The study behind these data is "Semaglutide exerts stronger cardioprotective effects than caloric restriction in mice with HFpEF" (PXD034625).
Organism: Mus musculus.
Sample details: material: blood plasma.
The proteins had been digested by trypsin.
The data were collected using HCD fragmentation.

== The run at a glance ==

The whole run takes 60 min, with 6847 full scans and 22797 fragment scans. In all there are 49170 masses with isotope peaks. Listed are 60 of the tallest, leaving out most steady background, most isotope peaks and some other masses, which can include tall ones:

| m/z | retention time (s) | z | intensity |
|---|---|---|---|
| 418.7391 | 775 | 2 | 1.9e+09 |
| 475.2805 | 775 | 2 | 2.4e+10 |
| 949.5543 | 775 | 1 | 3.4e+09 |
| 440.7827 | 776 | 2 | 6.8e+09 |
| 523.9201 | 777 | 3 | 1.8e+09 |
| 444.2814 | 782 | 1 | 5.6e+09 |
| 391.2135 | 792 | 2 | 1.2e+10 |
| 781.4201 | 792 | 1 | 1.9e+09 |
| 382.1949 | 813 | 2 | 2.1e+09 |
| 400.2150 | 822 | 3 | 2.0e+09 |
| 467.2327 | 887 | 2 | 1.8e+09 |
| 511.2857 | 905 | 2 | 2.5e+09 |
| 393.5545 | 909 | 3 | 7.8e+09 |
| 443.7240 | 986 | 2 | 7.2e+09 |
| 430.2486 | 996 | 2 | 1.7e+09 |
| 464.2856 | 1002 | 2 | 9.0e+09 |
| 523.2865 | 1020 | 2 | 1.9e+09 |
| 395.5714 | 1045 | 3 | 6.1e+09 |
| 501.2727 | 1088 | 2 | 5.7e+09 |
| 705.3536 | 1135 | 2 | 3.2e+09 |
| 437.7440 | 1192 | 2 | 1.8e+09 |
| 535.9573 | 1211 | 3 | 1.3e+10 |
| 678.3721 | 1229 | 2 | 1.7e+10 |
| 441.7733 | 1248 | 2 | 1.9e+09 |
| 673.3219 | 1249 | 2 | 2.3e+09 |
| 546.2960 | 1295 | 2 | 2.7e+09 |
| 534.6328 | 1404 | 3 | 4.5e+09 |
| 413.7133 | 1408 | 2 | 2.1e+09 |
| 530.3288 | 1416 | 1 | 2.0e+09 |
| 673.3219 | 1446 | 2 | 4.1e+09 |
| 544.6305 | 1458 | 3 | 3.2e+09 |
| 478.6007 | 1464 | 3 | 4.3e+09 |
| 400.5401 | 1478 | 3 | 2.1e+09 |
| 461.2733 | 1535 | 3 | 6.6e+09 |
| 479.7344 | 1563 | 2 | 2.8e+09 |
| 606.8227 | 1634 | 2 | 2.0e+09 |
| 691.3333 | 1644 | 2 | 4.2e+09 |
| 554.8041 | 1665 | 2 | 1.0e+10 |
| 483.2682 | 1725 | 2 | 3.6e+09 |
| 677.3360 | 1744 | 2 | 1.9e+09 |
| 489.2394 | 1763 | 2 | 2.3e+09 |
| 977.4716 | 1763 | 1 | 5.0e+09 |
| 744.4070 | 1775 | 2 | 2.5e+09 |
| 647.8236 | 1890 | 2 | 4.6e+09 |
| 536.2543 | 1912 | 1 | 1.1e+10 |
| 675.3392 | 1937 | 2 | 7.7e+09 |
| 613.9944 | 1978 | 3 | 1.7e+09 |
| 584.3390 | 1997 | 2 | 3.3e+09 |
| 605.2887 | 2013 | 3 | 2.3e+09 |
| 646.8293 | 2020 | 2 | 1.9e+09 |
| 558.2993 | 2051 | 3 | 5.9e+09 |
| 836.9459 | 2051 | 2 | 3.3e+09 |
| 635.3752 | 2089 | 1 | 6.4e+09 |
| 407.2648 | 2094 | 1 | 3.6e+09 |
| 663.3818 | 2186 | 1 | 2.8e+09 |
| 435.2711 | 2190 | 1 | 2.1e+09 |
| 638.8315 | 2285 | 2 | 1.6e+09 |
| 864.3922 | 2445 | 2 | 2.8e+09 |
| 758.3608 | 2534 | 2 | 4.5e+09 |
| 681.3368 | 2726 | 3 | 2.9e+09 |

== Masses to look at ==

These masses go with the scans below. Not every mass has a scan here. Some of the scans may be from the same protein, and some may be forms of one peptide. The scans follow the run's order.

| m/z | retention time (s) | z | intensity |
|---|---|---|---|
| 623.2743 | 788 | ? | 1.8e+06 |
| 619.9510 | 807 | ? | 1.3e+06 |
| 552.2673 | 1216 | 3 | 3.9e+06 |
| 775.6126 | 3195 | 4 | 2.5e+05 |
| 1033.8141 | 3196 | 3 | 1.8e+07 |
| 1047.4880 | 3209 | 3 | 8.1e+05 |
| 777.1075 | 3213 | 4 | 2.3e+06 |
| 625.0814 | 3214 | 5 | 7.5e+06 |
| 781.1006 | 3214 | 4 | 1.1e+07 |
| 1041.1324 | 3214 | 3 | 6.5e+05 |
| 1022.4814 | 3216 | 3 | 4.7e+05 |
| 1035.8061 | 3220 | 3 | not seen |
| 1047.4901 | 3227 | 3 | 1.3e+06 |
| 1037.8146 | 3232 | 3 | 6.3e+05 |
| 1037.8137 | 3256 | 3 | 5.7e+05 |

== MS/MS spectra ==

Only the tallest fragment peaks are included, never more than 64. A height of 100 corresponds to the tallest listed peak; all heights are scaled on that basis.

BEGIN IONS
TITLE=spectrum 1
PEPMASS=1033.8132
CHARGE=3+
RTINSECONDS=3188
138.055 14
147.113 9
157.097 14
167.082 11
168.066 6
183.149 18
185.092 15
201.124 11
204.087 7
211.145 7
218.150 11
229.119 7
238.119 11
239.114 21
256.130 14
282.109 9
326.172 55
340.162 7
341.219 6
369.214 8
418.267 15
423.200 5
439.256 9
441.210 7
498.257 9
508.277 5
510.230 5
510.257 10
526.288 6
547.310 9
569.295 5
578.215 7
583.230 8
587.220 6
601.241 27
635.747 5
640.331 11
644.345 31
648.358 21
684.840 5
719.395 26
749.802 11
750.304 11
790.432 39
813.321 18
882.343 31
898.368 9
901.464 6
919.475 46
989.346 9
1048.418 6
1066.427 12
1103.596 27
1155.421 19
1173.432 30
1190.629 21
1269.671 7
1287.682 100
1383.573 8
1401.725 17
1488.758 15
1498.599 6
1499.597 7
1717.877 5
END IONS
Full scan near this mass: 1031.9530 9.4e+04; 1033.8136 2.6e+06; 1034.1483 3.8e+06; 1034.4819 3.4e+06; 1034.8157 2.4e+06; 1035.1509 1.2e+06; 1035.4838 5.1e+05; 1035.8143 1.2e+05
Interpreted peaks: 147.113 = y1 +K; 218.150 = y2 +A; 418.267 = y4 +SL; 547.310 = y5 +E; 648.358 = y6 +T; 719.395 = y7 +A; 790.432 = y8 +A; 919.475 = y9 +E; 1103.596 = y11 +AL; 1190.629 = y12 +S; 1287.682 = y13 +P; 644.345 = y13^2; 1401.725 = y14 +N; 1488.758 = y15 +S; 239.114 = b2 +TH; 340.162 = b3 +T; 441.210 = b4 +T; 601.241 = b5 +C[Carbamidomethyl]; 813.321 = b7 +PD; 1173.432 = b10 +C[Carbamidomethyl]P[Oxidation]S; 587.220 = b10^2; 635.747 = b11^2 +P; 1383.573 = b12 +I; 1498.599 = b13 +D; 749.802 = b13^2; 201.124 = y2-NH3; 901.464 = y9-H2O; 1269.671 = y13-H2O; 423.200 = b4-H2O; 583.230 = b5-H2O; 1155.421 = b10-H2O; 578.215 = b10-H2O^2; 898.368 = b16-NH3^2; 157.097 = internal SP-CO; 167.082 = internal SP-H2O; 183.149 = internal PI-CO; 185.092 = internal SP; 211.145 = internal PI; 229.119 = internal ID; 238.119 = internal PSA-H2O; 256.130 = internal PSA; 326.172 = internal PID; 369.214 = internal PSAL; 439.256 = internal PIDL; 498.257 = internal PSALE; 526.288 = internal PIDLS; 569.295 = internal PSALEA; 640.331 = internal PIDLSN; 750.304 = b13^2 M+1; 1499.597 = b13 M+1
Peptide: THTTC[Carbamidomethyl]PDC[Carbamidomethyl]P[Oxidation]SPIDLSNPSALEAATESLAK [0.35]; or THTTC[Carbamidomethyl]P[Oxidation]DC[Carbamidomethyl]PSPIDLSNPSALEAATESLAK [0.35]
Source protein: Fetuin-B (Fetub, Q9QXC1), if the peptide is right

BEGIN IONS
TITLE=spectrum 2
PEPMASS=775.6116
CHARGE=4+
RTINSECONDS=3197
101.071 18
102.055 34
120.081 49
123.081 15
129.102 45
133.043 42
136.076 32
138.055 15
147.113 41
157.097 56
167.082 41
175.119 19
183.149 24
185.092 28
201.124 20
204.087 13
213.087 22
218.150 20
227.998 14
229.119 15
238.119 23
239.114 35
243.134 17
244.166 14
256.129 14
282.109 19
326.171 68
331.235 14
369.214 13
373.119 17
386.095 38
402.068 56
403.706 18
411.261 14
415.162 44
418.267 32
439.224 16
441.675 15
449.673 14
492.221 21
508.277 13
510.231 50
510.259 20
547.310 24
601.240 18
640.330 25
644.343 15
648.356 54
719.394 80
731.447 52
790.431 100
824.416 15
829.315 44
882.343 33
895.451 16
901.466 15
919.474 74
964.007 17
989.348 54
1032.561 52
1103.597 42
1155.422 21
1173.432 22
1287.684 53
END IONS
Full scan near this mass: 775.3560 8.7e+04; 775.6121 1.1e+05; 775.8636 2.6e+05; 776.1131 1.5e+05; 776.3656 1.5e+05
Interpreted peaks: 147.113 = y1 +K; 218.150 = y2 +A; 331.235 = y3 +L; 418.267 = y4 +S; 547.310 = y5 +E; 648.356 = y6 +T; 719.394 = y7 +A; 790.431 = y8 +A; 919.474 = y9 +E; 1032.561 = y10 +L; 1103.597 = y11 +A; 1287.684 = y13 +PS; 644.343 = y13^2; 964.007 = y19^2; 239.114 = b2 +TH; 601.240 = b5 +TTC[Carbamidomethyl]; 829.315 = b7 +P[Oxidation]D; 415.162 = b7^2; 989.348 = b8 +C[Carbamidomethyl]; 1173.432 = b10 +PS; 129.102 = y1-H2O; 201.124 = y2-NH3; 901.466 = y9-H2O; 1155.422 = b10-H2O; 157.097 = internal PS-CO; 167.082 = internal PS-H2O; 185.092 = internal PS; 229.119 = internal ID; 238.119 = internal PSA-H2O; 243.134 = internal LE; 256.129 = internal PSA; 326.171 = internal PID; 369.214 = internal PSAL; 373.119 = internal DC[Carbamidomethyl]P; 510.259 = internal PSPID; 640.330 = internal PIDLSN; 102.055 = Imm-E; 133.043 = Imm-C(cam)
Peptide: THTTC[Carbamidomethyl]P[Oxidation]DC[Carbamidomethyl]PSPIDLSNPSALEAATESLAK [0.75]
Source protein: Fetuin-B (Fetub, Q9QXC1), if the peptide is right

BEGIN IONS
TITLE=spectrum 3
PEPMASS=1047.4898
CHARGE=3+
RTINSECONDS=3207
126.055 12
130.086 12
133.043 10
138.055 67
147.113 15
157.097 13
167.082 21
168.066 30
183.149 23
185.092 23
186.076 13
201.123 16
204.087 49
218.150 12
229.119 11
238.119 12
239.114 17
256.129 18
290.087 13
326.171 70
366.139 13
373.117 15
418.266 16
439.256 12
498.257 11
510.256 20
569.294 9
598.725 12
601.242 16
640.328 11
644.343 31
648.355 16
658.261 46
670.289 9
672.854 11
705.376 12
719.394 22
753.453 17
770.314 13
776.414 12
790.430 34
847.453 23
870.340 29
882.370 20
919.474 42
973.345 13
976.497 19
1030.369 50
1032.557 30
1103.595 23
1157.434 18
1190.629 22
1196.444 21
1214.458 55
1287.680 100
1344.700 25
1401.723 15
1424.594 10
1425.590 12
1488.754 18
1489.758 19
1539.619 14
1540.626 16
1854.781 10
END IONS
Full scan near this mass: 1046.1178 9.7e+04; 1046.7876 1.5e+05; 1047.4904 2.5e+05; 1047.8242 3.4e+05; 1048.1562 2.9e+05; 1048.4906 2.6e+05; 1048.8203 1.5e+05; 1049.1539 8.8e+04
Interpreted peaks: 147.113 = y1 +K; 218.150 = y2 +A; 418.266 = y4 +SL; 648.355 = y6 +TE; 719.394 = y7 +A; 790.430 = y8 +A; 919.474 = y9 +E; 1032.557 = y10 +L; 1103.595 = y11 +A; 1190.629 = y12 +S; 1287.680 = y13 +P; 644.343 = y13^2; 1401.723 = y14 +N; 1488.754 = y15 +S; 658.261 = b5; 870.340 = b7 +PD; 1030.369 = b8 +C[Carbamidomethyl]; 1214.458 = b10 +PS; 1424.594 = b12 +PI; 1539.619 = b13 +D; 770.314 = b13^2; 130.086 = y1-NH3; 201.123 = y2-NH3; 1196.444 = b10-H2O; 598.725 = b10-H2O^2; 157.097 = internal PS-CO; 167.082 = internal PS-H2O; 185.092 = internal PS; 229.119 = internal ID; 238.119 = internal PSA-H2O; 256.129 = internal PSA; 326.171 = internal PID; 373.117 = internal C[Carbamidomethyl]PD; 439.256 = internal PIDL; 498.257 = internal PSALE; 510.256 = internal PSPID; 569.294 = internal PSALEA; 640.328 = internal PIDLSN; 133.043 = Imm-C(cam); 1425.590 = b12 M+1; 1489.758 = y15 M+1; 1540.626 = b13 M+1
Peptide: TH[Carbamidomethyl]TTC[Carbamidomethyl]PDC[Carbamidomethyl]PSPIDLSNPSALEAATESLAK [0.20]; or [Carbamidomethyl]-THTTC[Carbamidomethyl]PDC[Carbamidomethyl]PSPIDLSNPSALEAATESLAK [0.10]; or THTTC[Carbamidomethyl]PD[Carbamidomethyl]C[Carbamidomethyl]PSPIDLSNPSALEAATESLAK [0.10]
Source protein: Fetuin-B (Fetub, Q9QXC1), if the peptide is right

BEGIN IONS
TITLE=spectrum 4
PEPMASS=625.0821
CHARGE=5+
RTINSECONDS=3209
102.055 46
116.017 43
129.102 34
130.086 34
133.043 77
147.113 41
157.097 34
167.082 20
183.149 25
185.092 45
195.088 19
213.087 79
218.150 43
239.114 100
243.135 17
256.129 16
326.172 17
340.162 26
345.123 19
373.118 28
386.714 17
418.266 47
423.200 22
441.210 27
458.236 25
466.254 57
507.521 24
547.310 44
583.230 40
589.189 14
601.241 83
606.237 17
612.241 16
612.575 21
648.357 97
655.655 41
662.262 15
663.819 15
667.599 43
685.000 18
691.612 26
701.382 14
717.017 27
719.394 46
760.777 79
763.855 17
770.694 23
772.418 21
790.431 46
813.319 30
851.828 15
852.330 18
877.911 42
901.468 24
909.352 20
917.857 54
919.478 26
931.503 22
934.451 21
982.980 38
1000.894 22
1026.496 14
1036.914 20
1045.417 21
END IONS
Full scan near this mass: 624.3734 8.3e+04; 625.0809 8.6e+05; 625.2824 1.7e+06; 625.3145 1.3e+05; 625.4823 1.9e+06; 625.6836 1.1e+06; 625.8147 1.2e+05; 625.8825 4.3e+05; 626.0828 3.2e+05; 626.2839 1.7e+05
Interpreted peaks: 147.113 = y1 +K; 218.150 = y2 +A; 418.266 = y4 +SL; 547.310 = y5 +E; 648.357 = y6 +T; 719.394 = y7 +A; 790.431 = y8 +A; 919.478 = y9 +E; 877.911 = y17^2; 934.451 = y18^2 +I; 982.980 = y19^2 +P; 1026.496 = y20^2 +S; 239.114 = b2 +TH; 340.162 = b3 +T; 441.210 = b4 +T; 601.241 = b5 +C[Carbamidomethyl]; 813.319 = b7 +PD; 760.777 = b13^2; 917.857 = b16^2 +LSN; 1045.417 = b19^2 +PSA; 129.102 = y1-H2O; 130.086 = y1-NH3; 701.382 = y7-H2O; 772.418 = y8-H2O; 386.714 = y8-H2O^2; 901.468 = y9-H2O; 423.200 = b4-H2O; 583.230 = b5-H2O; 851.828 = b15-H2O^2; 909.352 = b16-NH3^2; 1000.894 = b18-H2O^2; 1036.914 = b19-NH3^2; 157.097 = internal PS-CO; 167.082 = internal PS-H2O; 185.092 = internal PS; 213.087 = internal PD; 243.135 = internal LE; 256.129 = internal PSA; 345.123 = internal C[Carbamidomethyl]PS; 373.118 = internal C[Carbamidomethyl]PD; 102.055 = Imm-E; 133.043 = Imm-C(cam); 852.330 = b15-H2O^2 M+1
Peptide: THTTC[Carbamidomethyl]PDC[Carbamidomethyl]PSPIDLSNPSALEAATESLAK and a calcium ion in place of two protons (+37.947 Da), position not fixed by the fragments [0.90]
Source protein: Fetuin-B (Fetub, Q9QXC1)

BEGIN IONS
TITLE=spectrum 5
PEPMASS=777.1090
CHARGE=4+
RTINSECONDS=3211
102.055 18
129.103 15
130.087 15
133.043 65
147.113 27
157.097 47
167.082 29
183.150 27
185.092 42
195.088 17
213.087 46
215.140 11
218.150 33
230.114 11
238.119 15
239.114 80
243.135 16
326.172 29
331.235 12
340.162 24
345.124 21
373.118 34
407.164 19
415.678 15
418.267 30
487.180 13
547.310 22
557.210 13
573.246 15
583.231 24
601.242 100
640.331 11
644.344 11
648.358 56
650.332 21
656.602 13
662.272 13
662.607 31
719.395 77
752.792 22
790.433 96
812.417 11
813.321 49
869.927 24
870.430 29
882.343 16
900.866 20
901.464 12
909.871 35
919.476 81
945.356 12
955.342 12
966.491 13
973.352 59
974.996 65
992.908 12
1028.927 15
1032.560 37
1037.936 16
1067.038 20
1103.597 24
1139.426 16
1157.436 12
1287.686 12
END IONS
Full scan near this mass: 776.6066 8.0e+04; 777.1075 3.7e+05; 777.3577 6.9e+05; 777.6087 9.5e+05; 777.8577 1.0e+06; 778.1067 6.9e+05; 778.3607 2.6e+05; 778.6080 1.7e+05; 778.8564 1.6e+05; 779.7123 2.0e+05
Against scan 4, this peptide measures about 15.97 Da lighter. The peaks in common include scan 4's y1, y2, y4, y5, y6, y7, y8 and y9. Moved by the same mass, divided by the ion's charge: scan 4's b13^2 to 752.792, b16^2 to 909.871, y17^2 to 869.927, y19^2 to 974.996.
Interpreted peaks: 147.113 = y1 +K; 218.150 = y2 +A; 331.235 = y3 +L; 418.267 = y4 +S; 547.310 = y5 +E; 648.358 = y6 +T; 719.395 = y7 +A; 790.433 = y8 +A; 919.476 = y9 +E; 1032.560 = y10 +L; 1103.597 = y11 +A; 1287.686 = y13 +PS; 644.344 = y13^2; 869.927 = y17^2; 974.996 = y19^2 +PI; 1067.038 = y21^2 +PS; 239.114 = b2 +TH; 340.162 = b3 +T; 601.242 = b5 +TC[Carbamidomethyl]; 813.321 = b7 +PD; 407.164 = b7^2; 973.352 = b8 +C[Carbamidomethyl]; 487.180 = b8^2; 1157.436 = b10 +PS; 752.792 = b13^2 +PID[Cation:Na]; 909.871 = b16^2 +LSN; 129.103 = y1-H2O; 130.087 = y1-NH3; 901.464 = y9-H2O; 966.491 = y19-NH3^2; 583.231 = b5-H2O; 955.342 = b8-H2O; 1139.426 = b10-H2O; 900.866 = b16-H2O^2; 992.908 = b18-H2O^2; 1028.927 = b19-NH3^2; 573.246 = a5; 945.356 = a8; 157.097 = internal PS-CO; 167.082 = internal PS-H2O; 185.092 = internal PS; 213.087 = internal PD; 215.140 = internal LE-CO; 243.135 = internal LE; 345.124 = internal C[Carbamidomethyl]PS; 373.118 = internal C[Carbamidomethyl]PD; 102.055 = Imm-E; 133.043 = Imm-C(cam); 870.430 = y17^2 M+1
Peptide: THTTC[Carbamidomethyl]PDC[Carbamidomethyl]PSPIDLSNPSALEAATESLAK plus a sodium ion in place of a proton (+21.982 Da), site not determined [0.90]
Source protein: Fetuin-B (Fetub, Q9QXC1)

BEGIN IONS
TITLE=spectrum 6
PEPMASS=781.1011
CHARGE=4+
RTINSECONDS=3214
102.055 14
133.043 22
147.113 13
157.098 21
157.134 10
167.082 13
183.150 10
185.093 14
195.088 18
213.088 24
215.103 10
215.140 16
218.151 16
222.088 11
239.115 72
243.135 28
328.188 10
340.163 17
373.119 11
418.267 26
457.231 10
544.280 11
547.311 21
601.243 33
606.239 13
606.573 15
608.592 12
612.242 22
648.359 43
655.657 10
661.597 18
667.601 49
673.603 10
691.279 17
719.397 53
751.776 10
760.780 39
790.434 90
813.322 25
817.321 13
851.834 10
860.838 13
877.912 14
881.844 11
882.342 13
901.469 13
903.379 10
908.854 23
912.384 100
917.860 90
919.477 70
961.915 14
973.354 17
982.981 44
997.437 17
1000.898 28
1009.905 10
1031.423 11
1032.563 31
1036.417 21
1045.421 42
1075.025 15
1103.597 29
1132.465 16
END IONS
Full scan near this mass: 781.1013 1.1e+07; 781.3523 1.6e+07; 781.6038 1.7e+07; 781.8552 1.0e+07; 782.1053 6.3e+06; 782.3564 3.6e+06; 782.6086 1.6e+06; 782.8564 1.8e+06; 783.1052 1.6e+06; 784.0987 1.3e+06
Same neutral mass as scan 4, in a different charge state and at about the same time. Shared peaks include that scan's y4, y5, y6, y7, y8, y9, y17^2 and y19^2.
Interpreted peaks: 147.113 = y1 +K; 218.151 = y2 +A; 418.267 = y4 +SL; 547.311 = y5 +E; 648.359 = y6 +T; 719.397 = y7 +A; 790.434 = y8 +A; 919.477 = y9 +E; 1032.563 = y10 +L; 1103.597 = y11 +A; 877.912 = y17^2; 982.981 = y19^2 +PI; 1075.025 = y21^2 +PS; 239.115 = b2 +TH; 340.163 = b3 +T; 601.243 = b5 +TC[Carbamidomethyl]; 813.322 = b7 +PD; 973.354 = b8 +C[Carbamidomethyl]; 760.780 = b13^2; 817.321 = b14^2 +L; 860.838 = b15^2 +S; 917.860 = b16^2 +N; 1009.905 = b18^2 +PS; 1045.421 = b19^2 +A; 901.469 = y9-H2O; 751.776 = b13-H2O^2; 851.834 = b15-H2O^2; 908.854 = b16-H2O^2; 1000.898 = b18-H2O^2; 1036.417 = b19-H2O^2; 157.098 = internal PS-CO; 167.082 = internal PS-H2O; 185.093 = internal PS; 213.088 = internal PD; 215.140 = internal LE-CO; 243.135 = internal LE; 373.119 = internal C[Carbamidomethyl]PD; 102.055 = Imm-E; 133.043 = Imm-C(cam)
Peptide: THTTC[Carbamidomethyl]PDC[Carbamidomethyl]PSPIDLSNPSALEAATESLAK with a calcium ion in place of two protons (+37.947 Da) (unlocalised) [0.90]
Source protein: Fetuin-B (Fetub, Q9QXC1)

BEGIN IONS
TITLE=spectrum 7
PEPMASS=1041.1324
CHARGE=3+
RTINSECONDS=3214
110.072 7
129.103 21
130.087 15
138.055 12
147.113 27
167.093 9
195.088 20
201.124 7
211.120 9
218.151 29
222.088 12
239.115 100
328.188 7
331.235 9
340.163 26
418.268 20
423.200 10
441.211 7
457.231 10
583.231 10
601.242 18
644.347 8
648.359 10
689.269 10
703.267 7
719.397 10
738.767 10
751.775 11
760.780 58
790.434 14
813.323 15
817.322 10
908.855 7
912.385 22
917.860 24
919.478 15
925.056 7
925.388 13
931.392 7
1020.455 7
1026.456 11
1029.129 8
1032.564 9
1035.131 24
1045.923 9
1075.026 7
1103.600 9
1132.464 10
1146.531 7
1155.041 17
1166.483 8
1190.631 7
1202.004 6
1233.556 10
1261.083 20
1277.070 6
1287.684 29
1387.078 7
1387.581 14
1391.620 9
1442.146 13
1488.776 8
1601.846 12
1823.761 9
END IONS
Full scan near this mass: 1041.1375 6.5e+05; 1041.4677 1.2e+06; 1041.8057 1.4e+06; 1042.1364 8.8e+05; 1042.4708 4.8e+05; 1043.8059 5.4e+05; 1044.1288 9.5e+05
Same neutral mass as scan 6, in a different charge state and at about the same time. The peaks in common include scan 6's y4, y6, y7, y8, y9, y10, y11 and y21^2.
Interpreted peaks: 147.113 = y1 +K; 218.151 = y2 +A; 331.235 = y3 +L; 418.268 = y4 +S; 648.359 = y6 +TE; 719.397 = y7 +A; 790.434 = y8 +A; 919.478 = y9 +E; 1032.564 = y10 +L; 1103.600 = y11 +A; 1190.631 = y12 +S; 1287.684 = y13 +P; 644.347 = y13^2; 1601.846 = y16 +LSN; 1075.026 = y21^2; 1155.041 = y22^2 +C[Carbamidomethyl]; 1261.083 = y24^2 +PD; 1391.620 = y26^2 +TC[Carbamidomethyl]; 1442.146 = y27^2 +T; 239.115 = b2 +TH; 340.163 = b3 +T; 441.211 = b4 +T; 601.242 = b5 +C[Carbamidomethyl]; 813.323 = b7 +PD; 760.780 = b13^2; 817.322 = b14^2 +L; 917.860 = b16^2 +SN; 1166.483 = b21^2; 1202.004 = b22^2 +A; 129.103 = y1-H2O; 130.087 = y1-NH3; 201.124 = y2-NH3; 1146.531 = y22-NH3^2; 423.200 = b4-H2O; 583.231 = b5-H2O; 751.775 = b13-H2O^2; 908.855 = b16-H2O^2; 1387.078 = b26-H2O^2; 1387.581 = b26-NH3^2; 211.120 = a2; 1035.131 = parent-H2O^3; 110.072 = Imm-H
Peptide: THTTC[Carbamidomethyl]PDC[Carbamidomethyl]PSPIDLSNPSALEAATESLAK with a calcium ion in place of two protons (+37.947 Da) (unlocalised) [0.90]
Source protein: Fetuin-B (Fetub, Q9QXC1)

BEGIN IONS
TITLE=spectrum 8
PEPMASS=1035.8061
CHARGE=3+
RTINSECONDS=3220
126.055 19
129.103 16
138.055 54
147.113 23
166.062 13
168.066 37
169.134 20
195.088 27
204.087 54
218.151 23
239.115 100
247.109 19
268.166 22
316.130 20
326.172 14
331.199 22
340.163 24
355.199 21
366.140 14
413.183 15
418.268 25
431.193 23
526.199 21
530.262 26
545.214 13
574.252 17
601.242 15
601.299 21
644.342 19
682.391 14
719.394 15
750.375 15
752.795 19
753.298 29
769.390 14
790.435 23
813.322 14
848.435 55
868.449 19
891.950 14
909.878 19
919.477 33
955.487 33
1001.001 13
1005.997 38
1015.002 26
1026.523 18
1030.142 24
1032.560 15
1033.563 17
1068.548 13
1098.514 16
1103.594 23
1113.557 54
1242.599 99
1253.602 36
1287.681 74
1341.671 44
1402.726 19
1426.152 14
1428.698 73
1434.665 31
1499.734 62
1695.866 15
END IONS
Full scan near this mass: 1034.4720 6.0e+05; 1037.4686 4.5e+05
Same neutral mass as scan 5, in a different charge state and at about the same time. Shared peaks include that scan's y4, y7, y8, y9, y10, y11, y13 and y13^2.
Interpreted peaks: 147.113 = y1 +K; 218.151 = y2 +A; 418.268 = y4 +SL; 719.394 = y7 +ATE; 790.435 = y8 +A; 919.477 = y9 +E; 1032.560 = y10 +L; 1103.594 = y11 +A; 1287.681 = y13 +PS; 644.342 = y13^2; 239.115 = b2 +TH; 340.163 = b3 +T; 601.242 = b5 +TC[Carbamidomethyl]; 813.322 = b7 +PD; 752.795 = b13^2; 909.878 = b16^2 +LSN; 129.103 = y1-H2O; 1030.142 = parent-NH3^3; 753.298 = b13^2 M+1; 1033.563 = y10 M+1
Peptide: THTTC[Carbamidomethyl]PDC[Carbamidomethyl]PSPIDLSNPSALEAATESLAK and a sodium ion in place of a proton (+21.982 Da), position not fixed by the fragments [0.90]
Source protein: Fetuin-B (Fetub, Q9QXC1)

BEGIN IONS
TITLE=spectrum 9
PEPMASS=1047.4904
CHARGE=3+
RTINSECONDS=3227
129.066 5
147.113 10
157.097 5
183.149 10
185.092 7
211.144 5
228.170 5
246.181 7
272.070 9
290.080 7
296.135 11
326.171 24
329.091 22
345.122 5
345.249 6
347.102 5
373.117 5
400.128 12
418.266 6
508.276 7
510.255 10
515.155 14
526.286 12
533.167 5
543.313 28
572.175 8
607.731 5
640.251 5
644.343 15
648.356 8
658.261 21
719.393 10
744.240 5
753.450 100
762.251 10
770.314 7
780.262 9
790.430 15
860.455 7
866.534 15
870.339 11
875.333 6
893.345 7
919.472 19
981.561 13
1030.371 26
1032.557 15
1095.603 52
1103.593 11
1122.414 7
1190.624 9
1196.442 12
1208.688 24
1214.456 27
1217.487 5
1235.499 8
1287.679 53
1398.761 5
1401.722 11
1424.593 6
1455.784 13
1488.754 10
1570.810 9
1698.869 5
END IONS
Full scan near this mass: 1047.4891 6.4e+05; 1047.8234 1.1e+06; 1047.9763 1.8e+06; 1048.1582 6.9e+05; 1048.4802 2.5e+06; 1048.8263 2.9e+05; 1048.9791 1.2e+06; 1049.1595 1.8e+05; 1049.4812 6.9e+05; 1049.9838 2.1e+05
Interpreted peaks: 147.113 = y1 +K; 418.266 = y4 +SLA; 648.356 = y6 +TE; 719.393 = y7 +A; 790.430 = y8 +A; 919.472 = y9 +E; 1032.557 = y10 +L; 1103.593 = y11 +A; 1190.624 = y12 +S; 1287.679 = y13 +P; 644.343 = y13^2; 1401.722 = y14 +N; 1488.754 = y15 +S; 296.135 = b2 +TH[Carbamidomethyl]; 658.261 = b5 +TTC[Carbamidomethyl]; 870.339 = b7 +PD; 1030.371 = b8 +C[Carbamidomethyl]; 1214.456 = b10 +PS; 607.731 = b10^2; 1424.593 = b12 +PI; 770.314 = b13^2 +D; 640.251 = b5-H2O; 1196.442 = b10-H2O; 326.171 = internal PID; 345.122 = internal C[Carbamidomethyl]PS; 373.117 = internal C[Carbamidomethyl]PD; 510.255 = internal PSPID; 526.286 = internal PIDLS
Peptide: TH[Carbamidomethyl]TTC[Carbamidomethyl]PDC[Carbamidomethyl]PSPIDLSNPSALEAATESLAK [0.50]; or [Carbamidomethyl]-THTTC[Carbamidomethyl]PDC[Carbamidomethyl]PSPIDLSNPSALEAATESLAK [0.25]
Source protein: Fetuin-B (Fetub, Q9QXC1), if the peptide is right

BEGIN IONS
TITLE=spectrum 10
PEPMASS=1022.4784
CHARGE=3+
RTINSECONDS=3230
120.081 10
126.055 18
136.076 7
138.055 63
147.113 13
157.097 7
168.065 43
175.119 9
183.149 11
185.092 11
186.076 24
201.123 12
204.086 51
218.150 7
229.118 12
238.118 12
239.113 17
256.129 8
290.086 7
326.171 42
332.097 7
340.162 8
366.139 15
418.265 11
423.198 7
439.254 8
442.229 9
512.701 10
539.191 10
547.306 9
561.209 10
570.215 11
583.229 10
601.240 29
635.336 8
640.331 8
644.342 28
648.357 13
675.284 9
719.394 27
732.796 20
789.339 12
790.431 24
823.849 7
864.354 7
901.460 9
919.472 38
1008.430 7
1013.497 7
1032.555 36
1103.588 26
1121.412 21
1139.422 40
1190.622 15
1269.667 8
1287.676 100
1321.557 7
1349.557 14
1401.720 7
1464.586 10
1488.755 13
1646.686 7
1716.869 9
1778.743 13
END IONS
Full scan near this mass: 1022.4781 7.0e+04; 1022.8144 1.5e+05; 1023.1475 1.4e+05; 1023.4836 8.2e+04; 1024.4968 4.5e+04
Against scan 8, the neutral mass is about 39.98 Da lighter. Shared peaks include scan 8's y4, y7, y8, y9, y10, y11, y13 and y13^2. Shifted by that mass, divided by the ion's charge: scan 8's b13^2 to 732.796.
Interpreted peaks: 147.113 = y1 +K; 218.150 = y2 +A; 418.265 = y4 +SL; 547.306 = y5 +E; 648.357 = y6 +T; 719.394 = y7 +A; 790.431 = y8 +A; 919.472 = y9 +E; 1032.555 = y10 +L; 1103.588 = y11 +A; 1190.622 = y12 +S; 1287.676 = y13 +P; 644.342 = y13^2; 1401.720 = y14 +N; 1488.755 = y15 +S; 1716.869 = y17 +DL; 239.113 = b2 +TH; 340.162 = b3 +T; 601.240 = b5 +TC[Carbamidomethyl]; 1139.422 = b10; 570.215 = b10^2; 1349.557 = b12 +PI; 675.284 = b12^2; 1464.586 = b13 +D; 732.796 = b13^2; 789.339 = b14^2 +L; 1778.743 = b16 +SN; 201.123 = y2-NH3; 901.460 = y9-H2O; 1269.667 = y13-H2O; 635.336 = y13-H2O^2; 423.198 = b4-H2O; 583.229 = b5-H2O; 1121.412 = b10-H2O; 561.209 = b10-H2O^2; 1646.686 = b15-H2O; 823.849 = b15-H2O^2; 1008.430 = b19-H2O^2; 1321.557 = a12; 157.097 = internal PS-CO; 185.092 = internal PS; 229.118 = internal ID; 238.118 = internal PSA-H2O; 256.129 = internal PSA; 326.171 = internal PID; 439.254 = internal PIDL; 539.191 = internal PD[Dehydrated]C[Carbamidomethyl]PS; 640.331 = internal PIDLSN
Peptide: THTTC[Carbamidomethyl]PD[Dehydrated]C[Carbamidomethyl]PSPIDLSNPSALEAATESLAK [0.60]; or THTTC[Carbamidomethyl]PDC[Carbamidomethyl]PS[Dehydrated]PIDLSNPSALEAATESLAK [0.30]
Source protein: Fetuin-B (Fetub, Q9QXC1)

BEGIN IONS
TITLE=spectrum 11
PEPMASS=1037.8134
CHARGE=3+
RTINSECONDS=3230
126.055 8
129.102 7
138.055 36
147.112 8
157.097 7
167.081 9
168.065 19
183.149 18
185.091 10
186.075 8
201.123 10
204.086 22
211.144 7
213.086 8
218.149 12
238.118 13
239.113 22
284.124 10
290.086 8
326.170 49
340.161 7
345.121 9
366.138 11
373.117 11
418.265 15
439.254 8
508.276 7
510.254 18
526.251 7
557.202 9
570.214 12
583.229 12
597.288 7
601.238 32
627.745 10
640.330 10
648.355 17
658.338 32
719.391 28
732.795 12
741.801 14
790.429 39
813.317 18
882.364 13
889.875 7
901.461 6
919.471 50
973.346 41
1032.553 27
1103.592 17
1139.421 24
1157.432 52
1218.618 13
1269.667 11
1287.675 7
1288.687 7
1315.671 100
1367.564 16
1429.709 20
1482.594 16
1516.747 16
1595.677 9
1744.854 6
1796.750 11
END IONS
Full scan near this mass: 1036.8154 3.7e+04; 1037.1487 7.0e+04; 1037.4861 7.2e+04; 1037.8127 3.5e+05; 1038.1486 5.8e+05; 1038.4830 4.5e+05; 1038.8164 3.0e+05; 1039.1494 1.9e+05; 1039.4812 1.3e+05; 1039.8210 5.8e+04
Relative to scan 5, the neutral mass is about 6.01 Da heavier. Recurring here: that scan's y2, y4, y6, y7, y8, y9, y10 and y11.
Interpreted peaks: 147.112 = y1 +K; 218.149 = y2 +A; 418.265 = y4 +SL; 648.355 = y6 +TE; 719.391 = y7 +A; 790.429 = y8 +A; 919.471 = y9 +E; 1032.553 = y10 +L; 1103.592 = y11 +A; 1218.618 = y12 +S[Formyl]; 1315.671 = y13 +P; 658.338 = y13^2; 1429.709 = y14 +N; 1516.747 = y15 +S; 1744.854 = y17 +DL; 239.113 = b2 +TH; 340.161 = b3 +T; 601.238 = b5 +TC[Carbamidomethyl]; 813.317 = b7 +PD; 973.346 = b8 +C[Carbamidomethyl]; 1157.432 = b10 +PS; 627.745 = b11^2 +P; 1367.564 = b12 +I; 1482.594 = b13 +D; 741.801 = b13^2; 1595.677 = b14 +L; 1796.750 = b16 +SN; 129.102 = y1-H2O; 201.123 = y2-NH3; 901.461 = y9-H2O; 583.229 = b5-H2O; 1139.421 = b10-H2O; 570.214 = b10-H2O^2; 732.795 = b13-H2O^2; 889.875 = b16-H2O^2; 157.097 = internal PS-CO; 167.081 = internal PS-H2O; 183.149 = internal PI-CO; 185.091 = internal PS; 211.144 = internal PI; 213.086 = internal PD; 284.124 = internal PS[Formyl]A; 326.170 = internal PID; 345.121 = internal C[Carbamidomethyl]PS; 373.117 = internal C[Carbamidomethyl]PD; 439.254 = internal PIDL; 510.254 = internal PSPID; 526.251 = internal PS[Formyl]ALE; 557.202 = internal PDC[Carbamidomethyl]PS; 597.288 = internal PS[Formyl]ALEA; 640.330 = internal PIDLSN
Peptide: THTTC[Carbamidomethyl]PDC[Carbamidomethyl]PSPIDLSNPS[Formyl]ALEAATESLAK [0.90]
Source protein: Fetuin-B (Fetub, Q9QXC1)

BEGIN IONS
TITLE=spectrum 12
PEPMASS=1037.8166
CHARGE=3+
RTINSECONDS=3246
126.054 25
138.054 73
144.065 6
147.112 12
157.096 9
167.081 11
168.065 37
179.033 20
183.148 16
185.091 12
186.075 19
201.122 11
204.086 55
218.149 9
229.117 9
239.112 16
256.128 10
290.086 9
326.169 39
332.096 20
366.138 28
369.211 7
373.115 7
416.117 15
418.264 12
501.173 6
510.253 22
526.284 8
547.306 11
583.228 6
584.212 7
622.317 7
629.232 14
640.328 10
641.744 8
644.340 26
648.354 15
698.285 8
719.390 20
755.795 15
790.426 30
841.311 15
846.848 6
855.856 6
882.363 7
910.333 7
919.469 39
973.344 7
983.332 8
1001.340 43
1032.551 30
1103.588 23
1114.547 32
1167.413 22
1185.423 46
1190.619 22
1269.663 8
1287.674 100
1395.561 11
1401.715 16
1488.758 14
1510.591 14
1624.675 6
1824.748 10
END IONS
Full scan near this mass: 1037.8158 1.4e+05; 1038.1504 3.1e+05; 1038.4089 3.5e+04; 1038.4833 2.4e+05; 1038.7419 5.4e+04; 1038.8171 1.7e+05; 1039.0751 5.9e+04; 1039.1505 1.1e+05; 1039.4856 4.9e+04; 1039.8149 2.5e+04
Interpreted peaks: 147.112 = y1 +K; 218.149 = y2 +A; 418.264 = y4 +SL; 547.306 = y5 +E; 648.354 = y6 +T; 719.390 = y7 +A; 790.426 = y8 +A; 919.469 = y9 +E; 1032.551 = y10 +L; 1103.588 = y11 +A; 1190.619 = y12 +S; 1287.674 = y13 +P; 644.340 = y13^2; 1401.715 = y14 +N; 1488.758 = y15 +S; 239.112 = b2 +TH; 629.232 = b5 +TT[Formyl]C[Carbamidomethyl]; 841.311 = b7 +PD; 1001.340 = b8 +C[Carbamidomethyl]; 501.173 = b8^2; 1185.423 = b10 +PS; 641.744 = b11^2 +P; 1395.561 = b12 +I; 698.285 = b12^2; 1510.591 = b13 +D; 755.795 = b13^2; 855.856 = b15^2 +LS; 1824.748 = b16 +N; 201.122 = y2-NH3; 1269.663 = y13-H2O; 983.332 = b8-H2O; 1167.413 = b10-H2O; 584.212 = b10-H2O^2; 846.848 = b15-H2O^2; 973.344 = a8; 157.096 = internal PS-CO; 167.081 = internal PS-H2O; 185.091 = internal PS; 229.117 = internal ID; 256.128 = internal PSA; 326.169 = internal PID; 369.211 = internal PSAL; 373.115 = internal C[Carbamidomethyl]PD; 510.253 = internal PSPID; 526.284 = internal PIDLS; 640.328 = internal PIDLSN
Peptide: THTT[Formyl]C[Carbamidomethyl]PDC[Carbamidomethyl]PSPIDLSNPSALEAATESLAK [0.40]; or THT[Formyl]TC[Carbamidomethyl]PDC[Carbamidomethyl]PSPIDLSNPSALEAATESLAK [0.40]
Source protein: Fetuin-B (Fetub, Q9QXC1)

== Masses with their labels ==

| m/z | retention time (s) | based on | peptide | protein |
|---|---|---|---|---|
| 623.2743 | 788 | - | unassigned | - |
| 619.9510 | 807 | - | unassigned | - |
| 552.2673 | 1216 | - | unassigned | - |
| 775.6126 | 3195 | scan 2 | THTTC[Carbamidomethyl]P[Oxidation]DC[Carbamidomethyl]PSPIDLSNPSALEAATESLAK (uncertain) | Fetub, if the peptide is right |
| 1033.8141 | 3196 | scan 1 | THTTC[Carbamidomethyl]PDC[Carbamidomethyl]P[Oxidation]SPIDLSNPSALEAATESLAK (only a guess) | Fetub, if the peptide is right |
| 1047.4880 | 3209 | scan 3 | TH[Carbamidomethyl]TTC[Carbamidomethyl]PDC[Carbamidomethyl]PSPIDLSNPSALEAATESLAK (only a guess) | Fetub, if the peptide is right |
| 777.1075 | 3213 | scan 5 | THTTC[Carbamidomethyl]PDC[Carbamidomethyl]PSPIDLSNPSALEAATESLAK, carrying a sodium ion in place of a proton (+21.982 Da) at an undetermined site | Fetub |
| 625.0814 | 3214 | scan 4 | THTTC[Carbamidomethyl]PDC[Carbamidomethyl]PSPIDLSNPSALEAATESLAK with a calcium ion in place of two protons (+37.947 Da) (unlocalised) | Fetub |
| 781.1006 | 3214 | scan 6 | THTTC[Carbamidomethyl]PDC[Carbamidomethyl]PSPIDLSNPSALEAATESLAK + a calcium ion in place of two protons (+37.947 Da) (site open) | Fetub |
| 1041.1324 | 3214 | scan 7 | THTTC[Carbamidomethyl]PDC[Carbamidomethyl]PSPIDLSNPSALEAATESLAK, carrying a calcium ion in place of two protons (+37.947 Da) at an undetermined site | Fetub |
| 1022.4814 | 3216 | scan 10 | THTTC[Carbamidomethyl]PD[Dehydrated]C[Carbamidomethyl]PSPIDLSNPSALEAATESLAK (site uncertain) | Fetub |
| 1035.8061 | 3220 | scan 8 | THTTC[Carbamidomethyl]PDC[Carbamidomethyl]PSPIDLSNPSALEAATESLAK and a sodium ion in place of a proton (+21.982 Da), position not fixed by the fragments | Fetub |
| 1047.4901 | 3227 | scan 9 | TH[Carbamidomethyl]TTC[Carbamidomethyl]PDC[Carbamidomethyl]PSPIDLSNPSALEAATESLAK (only a guess) | Fetub, if the peptide is right |
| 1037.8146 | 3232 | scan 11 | THTTC[Carbamidomethyl]PDC[Carbamidomethyl]PSPIDLSNPS[Formyl]ALEAATESLAK | Fetub |
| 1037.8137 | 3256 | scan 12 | THTT[Formyl]C[Carbamidomethyl]PDC[Carbamidomethyl]PSPIDLSNPSALEAATESLAK (site uncertain) | Fetub |